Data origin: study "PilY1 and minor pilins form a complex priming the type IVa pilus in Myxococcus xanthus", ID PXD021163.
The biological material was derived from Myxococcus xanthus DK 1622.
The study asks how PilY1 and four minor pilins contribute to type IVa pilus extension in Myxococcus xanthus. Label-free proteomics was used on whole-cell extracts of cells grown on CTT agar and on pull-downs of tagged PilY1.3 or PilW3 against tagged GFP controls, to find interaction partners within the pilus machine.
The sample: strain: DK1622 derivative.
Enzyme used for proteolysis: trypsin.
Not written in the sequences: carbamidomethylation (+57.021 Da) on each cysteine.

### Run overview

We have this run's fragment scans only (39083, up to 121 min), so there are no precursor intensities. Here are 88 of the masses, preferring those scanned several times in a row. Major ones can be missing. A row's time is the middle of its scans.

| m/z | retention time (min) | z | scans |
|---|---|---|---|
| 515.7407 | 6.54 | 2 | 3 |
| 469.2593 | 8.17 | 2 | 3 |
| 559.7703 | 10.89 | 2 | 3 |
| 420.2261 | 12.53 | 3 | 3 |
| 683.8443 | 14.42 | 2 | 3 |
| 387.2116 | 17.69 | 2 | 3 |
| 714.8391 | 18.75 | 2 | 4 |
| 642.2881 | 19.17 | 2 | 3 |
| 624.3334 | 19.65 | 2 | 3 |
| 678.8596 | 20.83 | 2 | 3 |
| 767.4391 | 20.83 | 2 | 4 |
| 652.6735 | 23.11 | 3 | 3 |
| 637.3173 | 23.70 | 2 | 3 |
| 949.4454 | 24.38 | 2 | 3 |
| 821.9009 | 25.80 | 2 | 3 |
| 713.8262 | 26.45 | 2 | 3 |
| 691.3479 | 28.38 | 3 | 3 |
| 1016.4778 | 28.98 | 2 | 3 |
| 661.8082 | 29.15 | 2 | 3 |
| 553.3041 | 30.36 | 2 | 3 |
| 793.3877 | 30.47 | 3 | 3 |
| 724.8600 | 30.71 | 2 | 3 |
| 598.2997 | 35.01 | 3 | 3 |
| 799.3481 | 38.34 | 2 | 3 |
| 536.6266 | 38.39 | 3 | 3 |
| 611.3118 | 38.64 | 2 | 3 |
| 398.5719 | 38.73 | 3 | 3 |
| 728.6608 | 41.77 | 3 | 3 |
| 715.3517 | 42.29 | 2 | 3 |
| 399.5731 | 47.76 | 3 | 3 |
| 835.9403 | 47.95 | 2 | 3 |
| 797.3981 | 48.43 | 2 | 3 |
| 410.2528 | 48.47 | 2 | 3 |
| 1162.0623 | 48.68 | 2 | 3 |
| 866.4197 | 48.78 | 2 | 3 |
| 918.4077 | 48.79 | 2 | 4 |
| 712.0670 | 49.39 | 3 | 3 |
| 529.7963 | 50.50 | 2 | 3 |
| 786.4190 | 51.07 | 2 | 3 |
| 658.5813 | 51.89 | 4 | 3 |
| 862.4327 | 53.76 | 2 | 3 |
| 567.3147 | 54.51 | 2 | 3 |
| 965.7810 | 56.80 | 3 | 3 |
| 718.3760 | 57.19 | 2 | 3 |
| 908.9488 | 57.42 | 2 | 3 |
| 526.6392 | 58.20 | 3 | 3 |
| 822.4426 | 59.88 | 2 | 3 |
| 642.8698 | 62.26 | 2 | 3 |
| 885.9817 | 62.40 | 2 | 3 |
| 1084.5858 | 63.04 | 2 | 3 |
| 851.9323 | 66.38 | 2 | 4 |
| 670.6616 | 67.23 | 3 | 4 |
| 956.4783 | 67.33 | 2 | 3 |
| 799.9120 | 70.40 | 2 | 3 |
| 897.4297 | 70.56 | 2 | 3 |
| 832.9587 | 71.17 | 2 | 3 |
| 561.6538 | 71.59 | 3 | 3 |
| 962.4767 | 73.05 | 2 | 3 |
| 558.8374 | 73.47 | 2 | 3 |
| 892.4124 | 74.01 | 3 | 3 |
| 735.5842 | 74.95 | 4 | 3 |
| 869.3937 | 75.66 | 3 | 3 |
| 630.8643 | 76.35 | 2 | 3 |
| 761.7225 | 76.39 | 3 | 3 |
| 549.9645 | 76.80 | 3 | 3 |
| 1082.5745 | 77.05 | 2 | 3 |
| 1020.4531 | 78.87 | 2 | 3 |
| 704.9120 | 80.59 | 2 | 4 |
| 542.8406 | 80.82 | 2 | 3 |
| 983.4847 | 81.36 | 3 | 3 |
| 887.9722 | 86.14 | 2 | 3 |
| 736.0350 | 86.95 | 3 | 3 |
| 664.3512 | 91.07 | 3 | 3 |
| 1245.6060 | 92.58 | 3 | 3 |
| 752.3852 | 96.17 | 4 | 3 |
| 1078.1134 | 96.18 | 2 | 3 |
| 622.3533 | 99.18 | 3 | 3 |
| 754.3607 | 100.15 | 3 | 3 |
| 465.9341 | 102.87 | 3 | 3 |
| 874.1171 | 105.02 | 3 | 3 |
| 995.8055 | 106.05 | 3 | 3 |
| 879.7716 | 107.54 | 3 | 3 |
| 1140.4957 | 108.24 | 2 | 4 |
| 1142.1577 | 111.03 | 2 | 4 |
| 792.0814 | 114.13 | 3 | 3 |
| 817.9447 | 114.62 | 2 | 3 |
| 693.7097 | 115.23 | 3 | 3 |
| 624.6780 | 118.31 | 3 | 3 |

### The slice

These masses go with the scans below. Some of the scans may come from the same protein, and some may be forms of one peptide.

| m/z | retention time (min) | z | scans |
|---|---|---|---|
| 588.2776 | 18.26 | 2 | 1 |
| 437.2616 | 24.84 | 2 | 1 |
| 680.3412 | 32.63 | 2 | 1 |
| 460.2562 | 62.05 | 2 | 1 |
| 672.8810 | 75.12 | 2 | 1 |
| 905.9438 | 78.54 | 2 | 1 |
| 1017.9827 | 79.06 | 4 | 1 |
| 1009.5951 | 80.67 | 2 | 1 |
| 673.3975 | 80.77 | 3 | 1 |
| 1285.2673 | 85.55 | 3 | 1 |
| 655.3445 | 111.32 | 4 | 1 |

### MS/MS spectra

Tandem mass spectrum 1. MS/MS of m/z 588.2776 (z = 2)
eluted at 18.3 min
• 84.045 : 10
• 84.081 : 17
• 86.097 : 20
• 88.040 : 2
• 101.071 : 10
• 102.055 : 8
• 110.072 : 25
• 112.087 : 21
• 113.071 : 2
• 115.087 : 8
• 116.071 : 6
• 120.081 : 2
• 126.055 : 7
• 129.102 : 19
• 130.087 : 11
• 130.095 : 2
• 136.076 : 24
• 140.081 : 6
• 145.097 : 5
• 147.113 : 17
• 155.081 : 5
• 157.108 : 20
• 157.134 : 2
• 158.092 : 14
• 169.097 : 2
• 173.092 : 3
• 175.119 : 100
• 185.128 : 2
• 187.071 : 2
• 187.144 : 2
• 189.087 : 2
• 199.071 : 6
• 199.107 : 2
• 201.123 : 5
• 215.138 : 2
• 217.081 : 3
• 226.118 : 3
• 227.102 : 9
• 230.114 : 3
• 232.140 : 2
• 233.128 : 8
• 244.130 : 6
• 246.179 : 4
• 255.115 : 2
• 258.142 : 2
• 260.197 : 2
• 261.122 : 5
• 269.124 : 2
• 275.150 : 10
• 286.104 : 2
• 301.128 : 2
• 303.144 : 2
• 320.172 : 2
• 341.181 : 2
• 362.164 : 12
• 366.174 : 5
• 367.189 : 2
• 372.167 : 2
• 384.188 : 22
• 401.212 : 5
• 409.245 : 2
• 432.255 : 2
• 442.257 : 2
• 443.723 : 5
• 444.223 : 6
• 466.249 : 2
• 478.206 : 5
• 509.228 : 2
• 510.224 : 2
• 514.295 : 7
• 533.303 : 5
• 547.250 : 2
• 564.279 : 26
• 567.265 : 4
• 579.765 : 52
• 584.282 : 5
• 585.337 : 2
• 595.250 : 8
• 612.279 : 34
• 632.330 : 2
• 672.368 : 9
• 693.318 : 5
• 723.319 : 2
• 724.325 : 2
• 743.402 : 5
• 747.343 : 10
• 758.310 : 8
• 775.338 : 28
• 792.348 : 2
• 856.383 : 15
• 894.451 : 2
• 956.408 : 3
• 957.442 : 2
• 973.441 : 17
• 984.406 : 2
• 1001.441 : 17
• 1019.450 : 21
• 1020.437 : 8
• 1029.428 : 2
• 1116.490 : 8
Call: RYYEYPER, 0.99
From: Cytochrome c oxidase subunit 1 (ctaD, Q1CZF1)
Peak assignments: y1 175.119, parent-NH3++ 579.765, b4 612.279, b5 775.338, y4 564.279, immonium Y 136.076, y3-NH3 384.188, immonium R-NH3 112.087, y7 1019.450, y1-H2O 157.108, b7 1001.441, a7 973.441, y6 856.383, y1-NH3 158.092, a5 747.343, immonium E-H2O 84.045, int PE 227.102, b4-NH3 595.250, int YP-CO 233.128, b5-NH3 758.310, immonium E 102.055, y3 401.212, y5 693.318, int YP 261.122, a4 584.282, b7-NH3 984.406, y4-NH3 547.250, b2-NH3 303.144, int PE-CO 199.107, y7++ 510.224, b2 320.172

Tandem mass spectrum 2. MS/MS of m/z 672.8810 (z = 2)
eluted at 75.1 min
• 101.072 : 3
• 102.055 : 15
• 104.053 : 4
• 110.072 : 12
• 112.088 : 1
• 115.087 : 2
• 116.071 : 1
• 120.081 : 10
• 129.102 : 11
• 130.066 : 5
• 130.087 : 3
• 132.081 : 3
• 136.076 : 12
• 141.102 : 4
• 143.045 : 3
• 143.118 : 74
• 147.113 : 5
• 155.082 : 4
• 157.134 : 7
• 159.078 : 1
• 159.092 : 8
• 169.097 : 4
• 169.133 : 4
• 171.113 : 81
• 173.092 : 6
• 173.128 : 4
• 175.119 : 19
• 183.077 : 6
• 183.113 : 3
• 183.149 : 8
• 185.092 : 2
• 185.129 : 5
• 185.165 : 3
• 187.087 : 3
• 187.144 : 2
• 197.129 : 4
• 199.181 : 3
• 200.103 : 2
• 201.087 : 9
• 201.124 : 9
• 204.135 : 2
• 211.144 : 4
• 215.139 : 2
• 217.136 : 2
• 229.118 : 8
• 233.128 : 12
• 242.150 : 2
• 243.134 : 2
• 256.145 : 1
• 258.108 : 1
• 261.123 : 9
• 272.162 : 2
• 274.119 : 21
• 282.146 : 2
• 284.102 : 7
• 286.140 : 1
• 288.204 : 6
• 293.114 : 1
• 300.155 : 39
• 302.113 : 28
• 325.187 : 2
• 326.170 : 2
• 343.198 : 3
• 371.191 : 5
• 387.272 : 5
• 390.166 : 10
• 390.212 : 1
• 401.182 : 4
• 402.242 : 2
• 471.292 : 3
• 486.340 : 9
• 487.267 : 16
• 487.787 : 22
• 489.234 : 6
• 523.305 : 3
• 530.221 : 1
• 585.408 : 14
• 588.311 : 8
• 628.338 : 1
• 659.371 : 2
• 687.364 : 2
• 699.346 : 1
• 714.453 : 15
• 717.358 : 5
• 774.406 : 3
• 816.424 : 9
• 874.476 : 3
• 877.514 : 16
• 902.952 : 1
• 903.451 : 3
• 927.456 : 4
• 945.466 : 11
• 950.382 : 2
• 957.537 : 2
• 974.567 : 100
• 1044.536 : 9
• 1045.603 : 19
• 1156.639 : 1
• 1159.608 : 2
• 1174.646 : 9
Call: GLEAPYEVVVLR, 0.99
From: histidine kinase (MXAN_7027, Q1CWT3)
Peak assignments: y8 974.567, b2 171.113, a2 143.118, b3 300.155, y8++ 487.787, y1 175.119, y9 1045.603, y7 877.514, immonium E 102.055, y6 714.453, y5 585.408, int PY-CO 233.128, immonium Y 136.076, int PYE 390.166, y10 1174.646, int EA 201.087, y4 486.340, int EV-CO 201.124, int PY 261.123, int EV 229.118, int PYEV 489.234, y2 288.204, int EA-CO 173.092, int EA-H2O 183.077, b4 371.191, y3 387.272, int AP 169.097, int AP-CO 141.102, y9++ 523.305, a4 343.198, int LE 243.134, a3 272.162, y8-NH3 957.537, b3-H2O 282.146, int LE-CO 215.139, immonium R-NH3 112.088, y10-H2O 1156.639, int YE 293.114
Likely interfering peptide: DWVEVETPWGK (2+, m/z 673.33): y1 147.113, y2 204.135, b2 302.113, y3 390.212, b3 401.182, y4 487.267, b4 530.221, y5 588.311, y6 717.358, y7 816.424, y8 945.466, y9 1044.536

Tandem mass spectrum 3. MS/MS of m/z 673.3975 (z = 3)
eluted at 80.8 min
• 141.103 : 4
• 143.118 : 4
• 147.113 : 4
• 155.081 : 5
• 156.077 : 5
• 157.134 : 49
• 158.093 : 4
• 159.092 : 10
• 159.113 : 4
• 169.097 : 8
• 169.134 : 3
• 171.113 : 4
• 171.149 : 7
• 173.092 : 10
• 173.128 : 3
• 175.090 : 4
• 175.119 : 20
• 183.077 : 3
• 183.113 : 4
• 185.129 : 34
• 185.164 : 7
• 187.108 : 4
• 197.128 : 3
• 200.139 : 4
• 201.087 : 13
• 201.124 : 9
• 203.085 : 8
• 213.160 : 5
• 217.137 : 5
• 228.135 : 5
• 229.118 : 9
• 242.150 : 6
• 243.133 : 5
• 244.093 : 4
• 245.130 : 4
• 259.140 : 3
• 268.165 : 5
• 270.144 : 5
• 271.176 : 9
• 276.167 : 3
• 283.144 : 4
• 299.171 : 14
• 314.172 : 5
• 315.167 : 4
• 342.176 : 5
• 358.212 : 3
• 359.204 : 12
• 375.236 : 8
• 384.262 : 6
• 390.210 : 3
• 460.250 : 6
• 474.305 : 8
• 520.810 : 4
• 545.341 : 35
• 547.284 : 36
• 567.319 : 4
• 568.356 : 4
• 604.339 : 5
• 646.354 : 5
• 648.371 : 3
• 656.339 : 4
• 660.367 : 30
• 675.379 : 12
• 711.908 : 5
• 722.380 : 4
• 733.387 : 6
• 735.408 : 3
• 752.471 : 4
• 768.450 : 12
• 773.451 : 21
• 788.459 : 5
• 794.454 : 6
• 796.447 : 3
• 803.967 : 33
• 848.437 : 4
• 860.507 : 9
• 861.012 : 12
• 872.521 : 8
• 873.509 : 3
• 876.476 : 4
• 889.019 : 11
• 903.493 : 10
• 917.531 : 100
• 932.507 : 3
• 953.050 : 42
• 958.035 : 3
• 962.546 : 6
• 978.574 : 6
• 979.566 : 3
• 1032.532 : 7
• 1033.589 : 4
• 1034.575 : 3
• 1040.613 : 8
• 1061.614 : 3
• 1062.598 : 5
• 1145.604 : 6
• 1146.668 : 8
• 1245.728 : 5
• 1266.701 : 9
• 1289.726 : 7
Call: LAGGLALRPEPAVLDAVVTR, 0.99
From: histidine kinase (MXAN_7027, Q1CWT3)
Peak assignments: y18++ 917.531, a2 157.134, y19++ 953.050, y5 545.341, b2 185.129, y15++ 803.967, y6 660.367, y7 773.451, y1 175.119, b4 299.171, y14++ 768.450, y16++ isotope 861.012, y17++ 889.019, y12 1266.701, int LD 229.118, int VT 201.124, y16++ 860.507, a4 271.176, y4 474.305, y10 1040.613, y8 872.521, b12 1146.668, y3 375.236, int PA 169.097, int VL-CO 185.164, b10 978.574, b3 242.150, y13++ 711.908, int VL 213.160, int PAV 268.165, int GGL 228.135, b13 1245.728, int GL-CO 143.118, y10++ 520.810, int GL 171.113, int PA-CO 141.103, y1-NH3 158.093, int VT-H2O 183.113, b8 752.471, int PAVLDA 567.319, y2-NH3 259.140, y2 276.167, y3-NH3 358.212, int VT-CO 173.128

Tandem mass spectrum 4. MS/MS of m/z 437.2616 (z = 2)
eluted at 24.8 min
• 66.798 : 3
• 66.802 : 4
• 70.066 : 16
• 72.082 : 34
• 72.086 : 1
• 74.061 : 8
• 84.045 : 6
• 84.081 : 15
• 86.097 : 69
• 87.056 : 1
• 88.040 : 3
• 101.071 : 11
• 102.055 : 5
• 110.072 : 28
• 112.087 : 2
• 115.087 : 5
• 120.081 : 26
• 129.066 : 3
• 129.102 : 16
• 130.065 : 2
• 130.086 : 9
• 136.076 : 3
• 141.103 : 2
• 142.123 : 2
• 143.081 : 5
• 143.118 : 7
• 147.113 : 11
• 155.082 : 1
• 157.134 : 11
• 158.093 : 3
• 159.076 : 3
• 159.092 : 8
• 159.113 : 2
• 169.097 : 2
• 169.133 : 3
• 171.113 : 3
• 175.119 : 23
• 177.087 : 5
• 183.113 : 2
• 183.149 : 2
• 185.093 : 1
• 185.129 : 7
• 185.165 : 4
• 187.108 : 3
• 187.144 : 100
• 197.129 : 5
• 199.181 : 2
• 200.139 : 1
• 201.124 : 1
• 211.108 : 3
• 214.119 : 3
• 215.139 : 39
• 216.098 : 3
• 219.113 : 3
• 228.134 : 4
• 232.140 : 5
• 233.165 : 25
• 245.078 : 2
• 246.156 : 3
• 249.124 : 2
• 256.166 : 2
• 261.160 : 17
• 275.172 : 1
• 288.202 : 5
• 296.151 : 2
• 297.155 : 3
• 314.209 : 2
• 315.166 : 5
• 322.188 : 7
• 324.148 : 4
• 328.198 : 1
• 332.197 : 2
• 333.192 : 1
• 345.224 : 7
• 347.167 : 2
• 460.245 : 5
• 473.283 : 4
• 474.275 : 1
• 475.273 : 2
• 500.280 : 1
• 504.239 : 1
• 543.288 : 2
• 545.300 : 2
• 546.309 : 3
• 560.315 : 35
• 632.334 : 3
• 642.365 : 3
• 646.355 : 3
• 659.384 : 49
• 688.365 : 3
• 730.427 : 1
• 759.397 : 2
Call: TLVSQVAR, 0.99
From: histidine kinase (MXAN_7027, Q1CWT3)
Peak assignments: a2 187.144, immonium L/I 86.097, y6 659.384, b2 215.139, y5 560.315, immonium V 72.082, y1 175.119, immonium Q 101.071, a1 74.061, int VA-CO 143.118, y3 345.224, immonium Q-NH3 84.045, b2-H2O 197.129, int VSQ 315.166, int QV 228.134, y4 473.283, y1-NH3 158.093, int VS 187.108, int VA 171.113, int SQ 216.098, int VSQ-H2O 297.155, y2 246.156, immonium R-NH3 112.087, int VS-CO 159.113, y5-NH3 543.288, int VS-H2O 169.097, b3 314.209, y3-NH3 328.198, int QV-CO 200.139

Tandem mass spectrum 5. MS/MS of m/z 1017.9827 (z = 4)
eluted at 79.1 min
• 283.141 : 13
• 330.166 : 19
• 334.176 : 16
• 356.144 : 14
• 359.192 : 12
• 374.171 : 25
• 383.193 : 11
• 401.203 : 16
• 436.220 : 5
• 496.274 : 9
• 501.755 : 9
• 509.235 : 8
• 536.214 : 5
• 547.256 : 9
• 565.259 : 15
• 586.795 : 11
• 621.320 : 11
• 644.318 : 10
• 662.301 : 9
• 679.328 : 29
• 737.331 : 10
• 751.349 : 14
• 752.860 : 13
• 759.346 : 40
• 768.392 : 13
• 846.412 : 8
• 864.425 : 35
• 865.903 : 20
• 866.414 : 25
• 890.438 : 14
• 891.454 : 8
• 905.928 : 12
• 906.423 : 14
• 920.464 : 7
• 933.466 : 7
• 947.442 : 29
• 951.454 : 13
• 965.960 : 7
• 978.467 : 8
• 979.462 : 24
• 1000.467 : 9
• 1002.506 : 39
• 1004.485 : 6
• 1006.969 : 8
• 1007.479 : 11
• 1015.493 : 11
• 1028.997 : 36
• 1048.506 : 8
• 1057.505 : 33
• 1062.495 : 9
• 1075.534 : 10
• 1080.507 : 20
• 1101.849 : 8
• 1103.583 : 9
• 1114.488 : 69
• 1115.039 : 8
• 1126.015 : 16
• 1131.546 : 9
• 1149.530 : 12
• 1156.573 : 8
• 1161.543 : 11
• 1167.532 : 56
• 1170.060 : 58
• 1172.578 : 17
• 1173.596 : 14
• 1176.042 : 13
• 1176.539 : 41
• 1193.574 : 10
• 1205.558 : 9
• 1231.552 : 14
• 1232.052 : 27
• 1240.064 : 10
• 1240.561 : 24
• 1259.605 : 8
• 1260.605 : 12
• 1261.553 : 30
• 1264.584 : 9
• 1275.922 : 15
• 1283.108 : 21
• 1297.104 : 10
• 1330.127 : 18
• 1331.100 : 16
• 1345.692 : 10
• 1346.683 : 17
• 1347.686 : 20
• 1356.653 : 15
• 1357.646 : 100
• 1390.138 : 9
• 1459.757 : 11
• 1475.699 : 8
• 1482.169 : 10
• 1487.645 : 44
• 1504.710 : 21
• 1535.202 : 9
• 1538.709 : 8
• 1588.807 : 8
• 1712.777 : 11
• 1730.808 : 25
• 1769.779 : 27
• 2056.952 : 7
Call: SKGYEWLSESPPPTHNFVGPQPEFPEEPHFYVDPK, 0.99
From: Cytochrome c oxidase subunit 1 (ctaD, Q1CZF1)
Peak assignments: y11 1357.646, b21++ 1170.060, b10 1167.532, int PHFYVD 759.346, y8 1002.506, b18++ 1028.997, b7 864.425, b19++ 1057.505, y11++ 679.328, int PEF 374.171, y14 1730.808, b17++ 979.462, b23++ 1283.108, y12 1504.710, b9 1080.507, y14++ 865.903, int LSE 330.166, b33+++ 1275.922, b5 565.259, b24++ 1356.653, b16++ isotope 906.423, int PEE 356.144, b6 751.349, y12++ 752.860, int GPQ 283.141, b8 951.454, y6 768.392, y10 1260.605, b10-H2O 1149.530, b16++ 905.928, y3 359.192, y14-H2O 1712.777, y17++ isotope 1007.479, b21-NH3++ 1161.543, y5 621.320, y22-H2O++ 1297.104, int PEEPHF 737.331, int PHFYV 644.318, y9 1131.546, y8++ 501.755, b9-H2O 1062.495, b11 1264.584, b5-H2O 547.256, b19-H2O++ 1048.506, b7-H2O 846.412, y16++ 978.467, y17++ 1006.969, b18 2056.952, b4 436.220, int GYEW 536.214

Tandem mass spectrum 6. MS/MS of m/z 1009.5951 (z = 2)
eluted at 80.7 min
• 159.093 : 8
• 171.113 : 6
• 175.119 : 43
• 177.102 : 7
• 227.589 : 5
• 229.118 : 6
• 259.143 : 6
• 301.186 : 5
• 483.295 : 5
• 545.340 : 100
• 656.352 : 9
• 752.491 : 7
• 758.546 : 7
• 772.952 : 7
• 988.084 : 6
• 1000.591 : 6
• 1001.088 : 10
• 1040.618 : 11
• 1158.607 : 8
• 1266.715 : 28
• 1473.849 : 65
The same neutral mass as scan 3, in a different charge state and at about the same time. Shared peaks include that scan's y1, y5, y10 and y12.
Call: LAGGLALRPEPAVLDAVVTR, 0.90
From: histidine kinase (MXAN_7027, Q1CWT3)
Peak assignments: y5 545.340, b15 1473.849, y1 175.119, y12 1266.715, y10 1040.618, parent-NH3++ 1001.088, b16++ 772.952, b8 752.491, parent-H2O++ 1000.591, int LD 229.118, y2-NH3 259.143, int GL 171.113, b6 483.295

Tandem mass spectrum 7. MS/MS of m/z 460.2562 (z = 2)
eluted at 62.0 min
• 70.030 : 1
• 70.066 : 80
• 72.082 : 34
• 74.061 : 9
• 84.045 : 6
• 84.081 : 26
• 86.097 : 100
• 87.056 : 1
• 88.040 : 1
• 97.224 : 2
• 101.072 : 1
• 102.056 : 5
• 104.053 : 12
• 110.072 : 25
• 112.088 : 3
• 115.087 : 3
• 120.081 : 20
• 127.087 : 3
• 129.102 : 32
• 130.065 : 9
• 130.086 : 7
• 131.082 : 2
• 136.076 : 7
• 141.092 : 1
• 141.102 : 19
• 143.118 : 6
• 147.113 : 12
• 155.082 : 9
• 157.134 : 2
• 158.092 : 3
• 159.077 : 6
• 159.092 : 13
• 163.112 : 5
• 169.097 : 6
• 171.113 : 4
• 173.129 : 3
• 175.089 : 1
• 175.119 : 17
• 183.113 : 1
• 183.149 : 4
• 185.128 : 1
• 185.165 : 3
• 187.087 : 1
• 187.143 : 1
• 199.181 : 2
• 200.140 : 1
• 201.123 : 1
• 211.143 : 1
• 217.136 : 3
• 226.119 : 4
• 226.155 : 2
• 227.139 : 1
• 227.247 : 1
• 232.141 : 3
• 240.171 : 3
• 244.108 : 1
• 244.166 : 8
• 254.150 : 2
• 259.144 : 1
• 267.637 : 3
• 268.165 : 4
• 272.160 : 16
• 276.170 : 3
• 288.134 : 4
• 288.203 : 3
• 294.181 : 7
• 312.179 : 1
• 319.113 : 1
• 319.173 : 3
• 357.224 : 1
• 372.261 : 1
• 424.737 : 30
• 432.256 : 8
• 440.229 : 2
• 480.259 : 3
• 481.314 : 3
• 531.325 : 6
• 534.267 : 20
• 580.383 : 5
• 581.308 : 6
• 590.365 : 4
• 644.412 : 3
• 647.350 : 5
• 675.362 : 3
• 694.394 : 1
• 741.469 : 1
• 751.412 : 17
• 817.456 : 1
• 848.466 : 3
Call: APGITWFK, 0.99
From: Cytochrome c oxidase subunit 1 (ctaD, Q1CZF1)
Peak assignments: immonium L/I 86.097, immonium P 70.066, y1-H2O 129.102, y7++ 424.737, immonium K-NH3 84.081, immonium F 120.081, a2 141.102, y6 751.412, int GIT 272.160, immonium W 159.092, y1 147.113, int PG 155.082, immonium T 74.061, y2 294.181, y1-NH3 130.086, b2 169.097, y4 581.308, int GI-CO 143.118, int TW 288.134, b3 226.119, int PGI 268.165, int GI 171.113, y3 480.259, y2-H2O 276.170, y7 848.466, int PG-CO 127.087, int GIT-H2O 254.150, y5 694.394

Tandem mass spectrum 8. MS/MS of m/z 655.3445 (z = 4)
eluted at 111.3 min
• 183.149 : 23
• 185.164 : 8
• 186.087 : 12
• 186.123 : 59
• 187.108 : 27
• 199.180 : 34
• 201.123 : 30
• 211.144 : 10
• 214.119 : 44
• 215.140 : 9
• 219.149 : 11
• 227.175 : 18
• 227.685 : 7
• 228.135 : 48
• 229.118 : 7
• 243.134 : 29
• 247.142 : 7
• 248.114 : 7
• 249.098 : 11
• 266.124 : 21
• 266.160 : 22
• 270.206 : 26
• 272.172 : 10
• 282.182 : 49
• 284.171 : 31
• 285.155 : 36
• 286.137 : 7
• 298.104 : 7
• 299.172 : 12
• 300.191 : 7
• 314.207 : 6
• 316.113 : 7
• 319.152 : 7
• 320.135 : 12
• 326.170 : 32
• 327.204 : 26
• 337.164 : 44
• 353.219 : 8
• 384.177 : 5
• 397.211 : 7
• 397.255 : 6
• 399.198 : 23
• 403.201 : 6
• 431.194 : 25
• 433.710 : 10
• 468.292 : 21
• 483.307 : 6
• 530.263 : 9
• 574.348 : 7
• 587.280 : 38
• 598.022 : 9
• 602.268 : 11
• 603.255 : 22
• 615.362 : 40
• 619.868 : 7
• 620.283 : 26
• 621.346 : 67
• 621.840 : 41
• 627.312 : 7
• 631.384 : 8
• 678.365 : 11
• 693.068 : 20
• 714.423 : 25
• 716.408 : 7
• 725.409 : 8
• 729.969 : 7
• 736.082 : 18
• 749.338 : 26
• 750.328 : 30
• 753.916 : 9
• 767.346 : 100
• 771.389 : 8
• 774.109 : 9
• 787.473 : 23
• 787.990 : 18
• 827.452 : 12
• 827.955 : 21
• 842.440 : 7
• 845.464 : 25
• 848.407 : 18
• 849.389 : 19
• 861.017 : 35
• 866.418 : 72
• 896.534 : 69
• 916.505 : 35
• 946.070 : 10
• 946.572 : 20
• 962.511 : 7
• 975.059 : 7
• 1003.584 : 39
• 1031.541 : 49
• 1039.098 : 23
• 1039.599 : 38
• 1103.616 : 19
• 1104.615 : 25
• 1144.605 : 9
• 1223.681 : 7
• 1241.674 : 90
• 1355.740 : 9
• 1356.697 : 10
Call: unknown

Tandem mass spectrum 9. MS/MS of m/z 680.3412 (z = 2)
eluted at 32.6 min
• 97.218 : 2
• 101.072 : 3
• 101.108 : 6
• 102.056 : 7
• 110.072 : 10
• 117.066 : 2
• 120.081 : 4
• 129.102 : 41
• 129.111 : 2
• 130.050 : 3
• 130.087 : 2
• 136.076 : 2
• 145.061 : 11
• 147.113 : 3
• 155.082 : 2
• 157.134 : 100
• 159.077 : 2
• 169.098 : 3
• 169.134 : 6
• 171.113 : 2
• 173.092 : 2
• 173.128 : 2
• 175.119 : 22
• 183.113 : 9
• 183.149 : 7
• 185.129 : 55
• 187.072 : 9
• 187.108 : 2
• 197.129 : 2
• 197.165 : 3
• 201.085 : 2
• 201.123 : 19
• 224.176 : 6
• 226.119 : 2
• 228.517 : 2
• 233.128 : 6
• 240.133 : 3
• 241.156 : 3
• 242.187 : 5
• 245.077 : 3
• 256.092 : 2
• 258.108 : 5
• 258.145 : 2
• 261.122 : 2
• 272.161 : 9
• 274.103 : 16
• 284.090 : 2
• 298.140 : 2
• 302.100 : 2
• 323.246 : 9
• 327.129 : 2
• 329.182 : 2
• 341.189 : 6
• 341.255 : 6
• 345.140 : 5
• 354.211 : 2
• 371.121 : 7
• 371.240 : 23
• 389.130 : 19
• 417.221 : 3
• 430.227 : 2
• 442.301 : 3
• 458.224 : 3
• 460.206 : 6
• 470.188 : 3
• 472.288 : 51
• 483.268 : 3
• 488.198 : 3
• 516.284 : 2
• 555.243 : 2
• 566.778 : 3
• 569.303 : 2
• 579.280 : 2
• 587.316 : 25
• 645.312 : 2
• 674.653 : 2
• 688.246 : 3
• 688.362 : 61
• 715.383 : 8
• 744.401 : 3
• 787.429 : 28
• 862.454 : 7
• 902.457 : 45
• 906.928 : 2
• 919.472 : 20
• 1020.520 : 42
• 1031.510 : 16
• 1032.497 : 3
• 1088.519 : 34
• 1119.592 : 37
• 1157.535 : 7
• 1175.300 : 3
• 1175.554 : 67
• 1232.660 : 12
Call: ALSGEDVTDTPVR, 0.99
From: histidine kinase (MXAN_7027, Q1CWT3)
Peak assignments: a2 157.134, y11 1175.554, y6 688.362, b2 185.129, y4 472.288, y8 902.457, y10 1088.519, y7 787.429, y5 587.316, y3 371.240, y1 175.119, int SGED 389.130, int LS 201.123, int SGE 274.103, int SG 145.061, int LS-H2O 183.113, b3 272.161, int GE 187.072, immonium E 102.056, y11-H2O 1157.535, int PV-CO 169.134, b5 458.224, int ED 245.077, int LSG-H2O 240.133, int SGE-H2O 256.092, b6-H2O 555.243, y11-H2O++ 579.280, y3-NH3 354.211, int GED 302.100, a5 430.227, int PV 197.129, int SG-CO 117.066, int LS-CO 173.128, int GE-CO 159.077, y5-H2O 569.303, int LSG 258.145, int GED-H2O 284.090, b4 329.182
Likely interfering peptide: KLVTGFQAVNQR (2+, m/z 680.89): b2 242.187, b3 341.255, y3 417.221, b4 442.301, y6 715.383, y7 862.454, y8 919.472, y9 1020.520, y10 1119.592

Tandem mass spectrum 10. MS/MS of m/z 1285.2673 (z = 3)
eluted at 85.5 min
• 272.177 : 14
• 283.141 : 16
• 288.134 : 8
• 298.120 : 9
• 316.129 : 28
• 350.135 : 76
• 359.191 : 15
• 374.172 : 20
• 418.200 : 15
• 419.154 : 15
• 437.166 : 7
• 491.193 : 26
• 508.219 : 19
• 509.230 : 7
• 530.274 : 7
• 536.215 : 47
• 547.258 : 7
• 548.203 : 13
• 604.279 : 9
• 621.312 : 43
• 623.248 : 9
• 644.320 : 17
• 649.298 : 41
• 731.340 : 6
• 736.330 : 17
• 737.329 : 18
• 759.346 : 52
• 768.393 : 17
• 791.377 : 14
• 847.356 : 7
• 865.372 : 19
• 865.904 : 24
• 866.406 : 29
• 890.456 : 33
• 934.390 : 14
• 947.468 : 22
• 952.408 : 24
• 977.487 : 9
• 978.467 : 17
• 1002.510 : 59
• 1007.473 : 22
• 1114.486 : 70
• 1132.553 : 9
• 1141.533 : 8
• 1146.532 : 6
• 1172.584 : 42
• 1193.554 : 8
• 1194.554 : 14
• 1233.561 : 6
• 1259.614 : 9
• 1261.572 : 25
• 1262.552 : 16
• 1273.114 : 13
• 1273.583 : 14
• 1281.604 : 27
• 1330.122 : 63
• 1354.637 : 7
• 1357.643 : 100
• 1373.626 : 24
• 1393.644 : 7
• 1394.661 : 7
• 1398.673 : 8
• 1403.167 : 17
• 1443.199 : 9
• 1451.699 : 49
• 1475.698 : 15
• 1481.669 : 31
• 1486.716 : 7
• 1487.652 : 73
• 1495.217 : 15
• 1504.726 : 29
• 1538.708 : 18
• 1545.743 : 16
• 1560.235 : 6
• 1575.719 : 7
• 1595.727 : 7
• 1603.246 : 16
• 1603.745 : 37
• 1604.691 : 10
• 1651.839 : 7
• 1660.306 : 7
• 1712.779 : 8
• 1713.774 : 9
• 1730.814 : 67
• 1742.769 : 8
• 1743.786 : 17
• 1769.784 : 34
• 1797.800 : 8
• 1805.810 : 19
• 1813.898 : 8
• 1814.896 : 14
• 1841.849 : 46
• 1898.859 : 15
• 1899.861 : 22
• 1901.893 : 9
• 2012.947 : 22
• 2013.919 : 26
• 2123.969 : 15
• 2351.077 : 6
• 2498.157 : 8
Compared with scan 5, this peptide measures about 215.12 Da lighter. The peaks in common include that scan's y5, y6, y8, y11, y12, y14, y14++ and y16++. Moved by the same mass: scan 5's b5 to 350.135 (b3 here), b6 to 536.215 (b4 here), b7 to 649.298 (b5 here), b8 to 736.330 (b6 here), b9 to 865.372 (b7 here).
Call: GYEWLSESPPPTHNFVGPQPEFPEEPHFYVDPK, 0.99
From: Cytochrome c oxidase subunit 1 (ctaD, Q1CZF1)
Peak assignments: y11 1357.643, b3 350.135, y14 1730.814, y8 1002.510, int PHFYVD 759.346, y25++ 1451.699, b4 536.215, b16 1841.849, y5 621.312, b5 649.298, y28++ isotope 1603.745, b13 1481.669, y12 1504.726, y14++ isotope 866.406, int EW 316.129, b8 952.408, y14++ 865.904, b17 isotope 1899.861, y17 2012.947, int PEF 374.172, a4 508.219, b7 865.372, b31++ 1805.810, int PEEPHF 737.329, y6 768.393, int PHFYV 644.320, y24++ 1403.167, y16++ 978.467, b6 736.330, y28++ 1603.246, int GPQ 283.141, b19 2123.969, b17 1898.859, y3 359.191, y26++ 1495.217, b8-H2O 934.390, int EW-H2O 298.120, y14-NH3 1713.774, y25-NH3++ 1443.199, b15 1742.769, y14-H2O 1712.779, int EW-CO 288.134, y24-NH3++ 1394.661, b14 1595.727, int PPPTH 530.274, b7-H2O 847.356, y12-H2O 1486.716, y23++ 1354.637

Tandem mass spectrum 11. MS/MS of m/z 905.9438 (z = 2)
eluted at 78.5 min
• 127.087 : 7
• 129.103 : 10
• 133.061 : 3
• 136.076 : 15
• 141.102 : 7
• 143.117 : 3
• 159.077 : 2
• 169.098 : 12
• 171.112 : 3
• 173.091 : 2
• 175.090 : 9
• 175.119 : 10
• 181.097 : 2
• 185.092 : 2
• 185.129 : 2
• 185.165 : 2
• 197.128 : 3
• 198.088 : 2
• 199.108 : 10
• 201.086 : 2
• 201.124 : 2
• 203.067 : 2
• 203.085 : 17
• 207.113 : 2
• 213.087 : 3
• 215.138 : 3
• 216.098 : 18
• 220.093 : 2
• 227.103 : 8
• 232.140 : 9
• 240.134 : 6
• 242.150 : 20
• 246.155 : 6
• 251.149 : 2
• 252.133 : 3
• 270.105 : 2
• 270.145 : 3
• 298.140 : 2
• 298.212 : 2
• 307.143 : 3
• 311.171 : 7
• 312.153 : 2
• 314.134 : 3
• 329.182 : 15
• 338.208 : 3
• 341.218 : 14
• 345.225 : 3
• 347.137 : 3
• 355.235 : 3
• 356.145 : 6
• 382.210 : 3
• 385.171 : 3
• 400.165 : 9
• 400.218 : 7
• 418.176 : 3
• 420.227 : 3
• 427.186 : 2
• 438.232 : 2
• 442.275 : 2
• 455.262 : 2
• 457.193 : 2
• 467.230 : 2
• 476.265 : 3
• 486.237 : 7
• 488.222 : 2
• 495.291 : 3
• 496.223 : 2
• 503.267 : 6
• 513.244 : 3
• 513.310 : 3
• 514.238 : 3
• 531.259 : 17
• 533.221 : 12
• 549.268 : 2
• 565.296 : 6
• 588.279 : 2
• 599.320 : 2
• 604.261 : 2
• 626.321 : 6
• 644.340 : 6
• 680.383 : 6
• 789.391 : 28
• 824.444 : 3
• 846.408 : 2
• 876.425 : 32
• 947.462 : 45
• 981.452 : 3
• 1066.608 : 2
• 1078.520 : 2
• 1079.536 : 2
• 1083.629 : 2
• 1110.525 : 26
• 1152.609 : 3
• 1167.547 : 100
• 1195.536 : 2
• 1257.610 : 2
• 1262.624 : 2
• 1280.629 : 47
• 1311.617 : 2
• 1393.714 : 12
Call: AMSQLLGYASPSEMIGR, 0.99
From: histidine kinase (MXAN_7027, Q1CWT3)
Peak assignments: y11 1167.547, y12 1280.629, y9 947.462, y8 876.425, y7 789.391, y10 1110.525, int QL 242.150, int SQ 216.098, b2 203.085, b5 531.259, int SQL 329.182, immonium Y 136.076, y13 1393.714, y1 175.119, y2 232.140, b4-H2O 400.165, a2 175.090, int SQL-H2O 311.171, b6 644.340, a5 503.267, b4 418.176, int LG-CO 143.117, int MSQ 347.137, int PSE 314.134, y3 345.225, b5-H2O 513.244, y4 476.265, int LG 171.112, int QLL 355.235, b5-NH3 514.238, int SP 185.092, int SQ-H2O 198.088, y12-H2O 1262.624, int AS 159.077, y5-NH3 588.279

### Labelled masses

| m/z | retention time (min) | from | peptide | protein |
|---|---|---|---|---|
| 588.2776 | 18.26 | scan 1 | RYYEYPER | ctaD |
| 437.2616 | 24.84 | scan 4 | TLVSQVAR | histidine kinase (Q1CWT3) |
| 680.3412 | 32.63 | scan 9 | ALSGEDVTDTPVR | histidine kinase (Q1CWT3) |
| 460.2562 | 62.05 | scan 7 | APGITWFK | ctaD |
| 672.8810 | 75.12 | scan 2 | GLEAPYEVVVLR | histidine kinase (Q1CWT3) |
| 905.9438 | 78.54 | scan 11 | AMSQLLGYASPSEMIGR | histidine kinase (Q1CWT3) |
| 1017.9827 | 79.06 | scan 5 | SKGYEWLSESPPPTHNFVGPQPEFPEEPHFYVDPK | ctaD |
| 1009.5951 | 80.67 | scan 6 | LAGGLALRPEPAVLDAVVTR | histidine kinase (Q1CWT3) |
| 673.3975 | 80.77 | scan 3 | LAGGLALRPEPAVLDAVVTR | histidine kinase (Q1CWT3) |
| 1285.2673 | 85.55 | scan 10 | GYEWLSESPPPTHNFVGPQPEFPEEPHFYVDPK | ctaD |
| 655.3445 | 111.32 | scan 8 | unknown | - |

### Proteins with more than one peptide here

- Scans 1, 5, 7 and 10: 4 peptides of Cytochrome c oxidase subunit 1 (ctaD, Q1CZF1). These scans cover residues 199-206, 464-471 and 514-548 of its 556 residues.
- Scans 2, 3, 4, 6, 9 and 11: 5 peptides of histidine kinase (MXAN_7027, Q1CWT3). These scans cover residues 87-99, 176-192, 213-224, 308-315 and 335-354 of its 492 residues.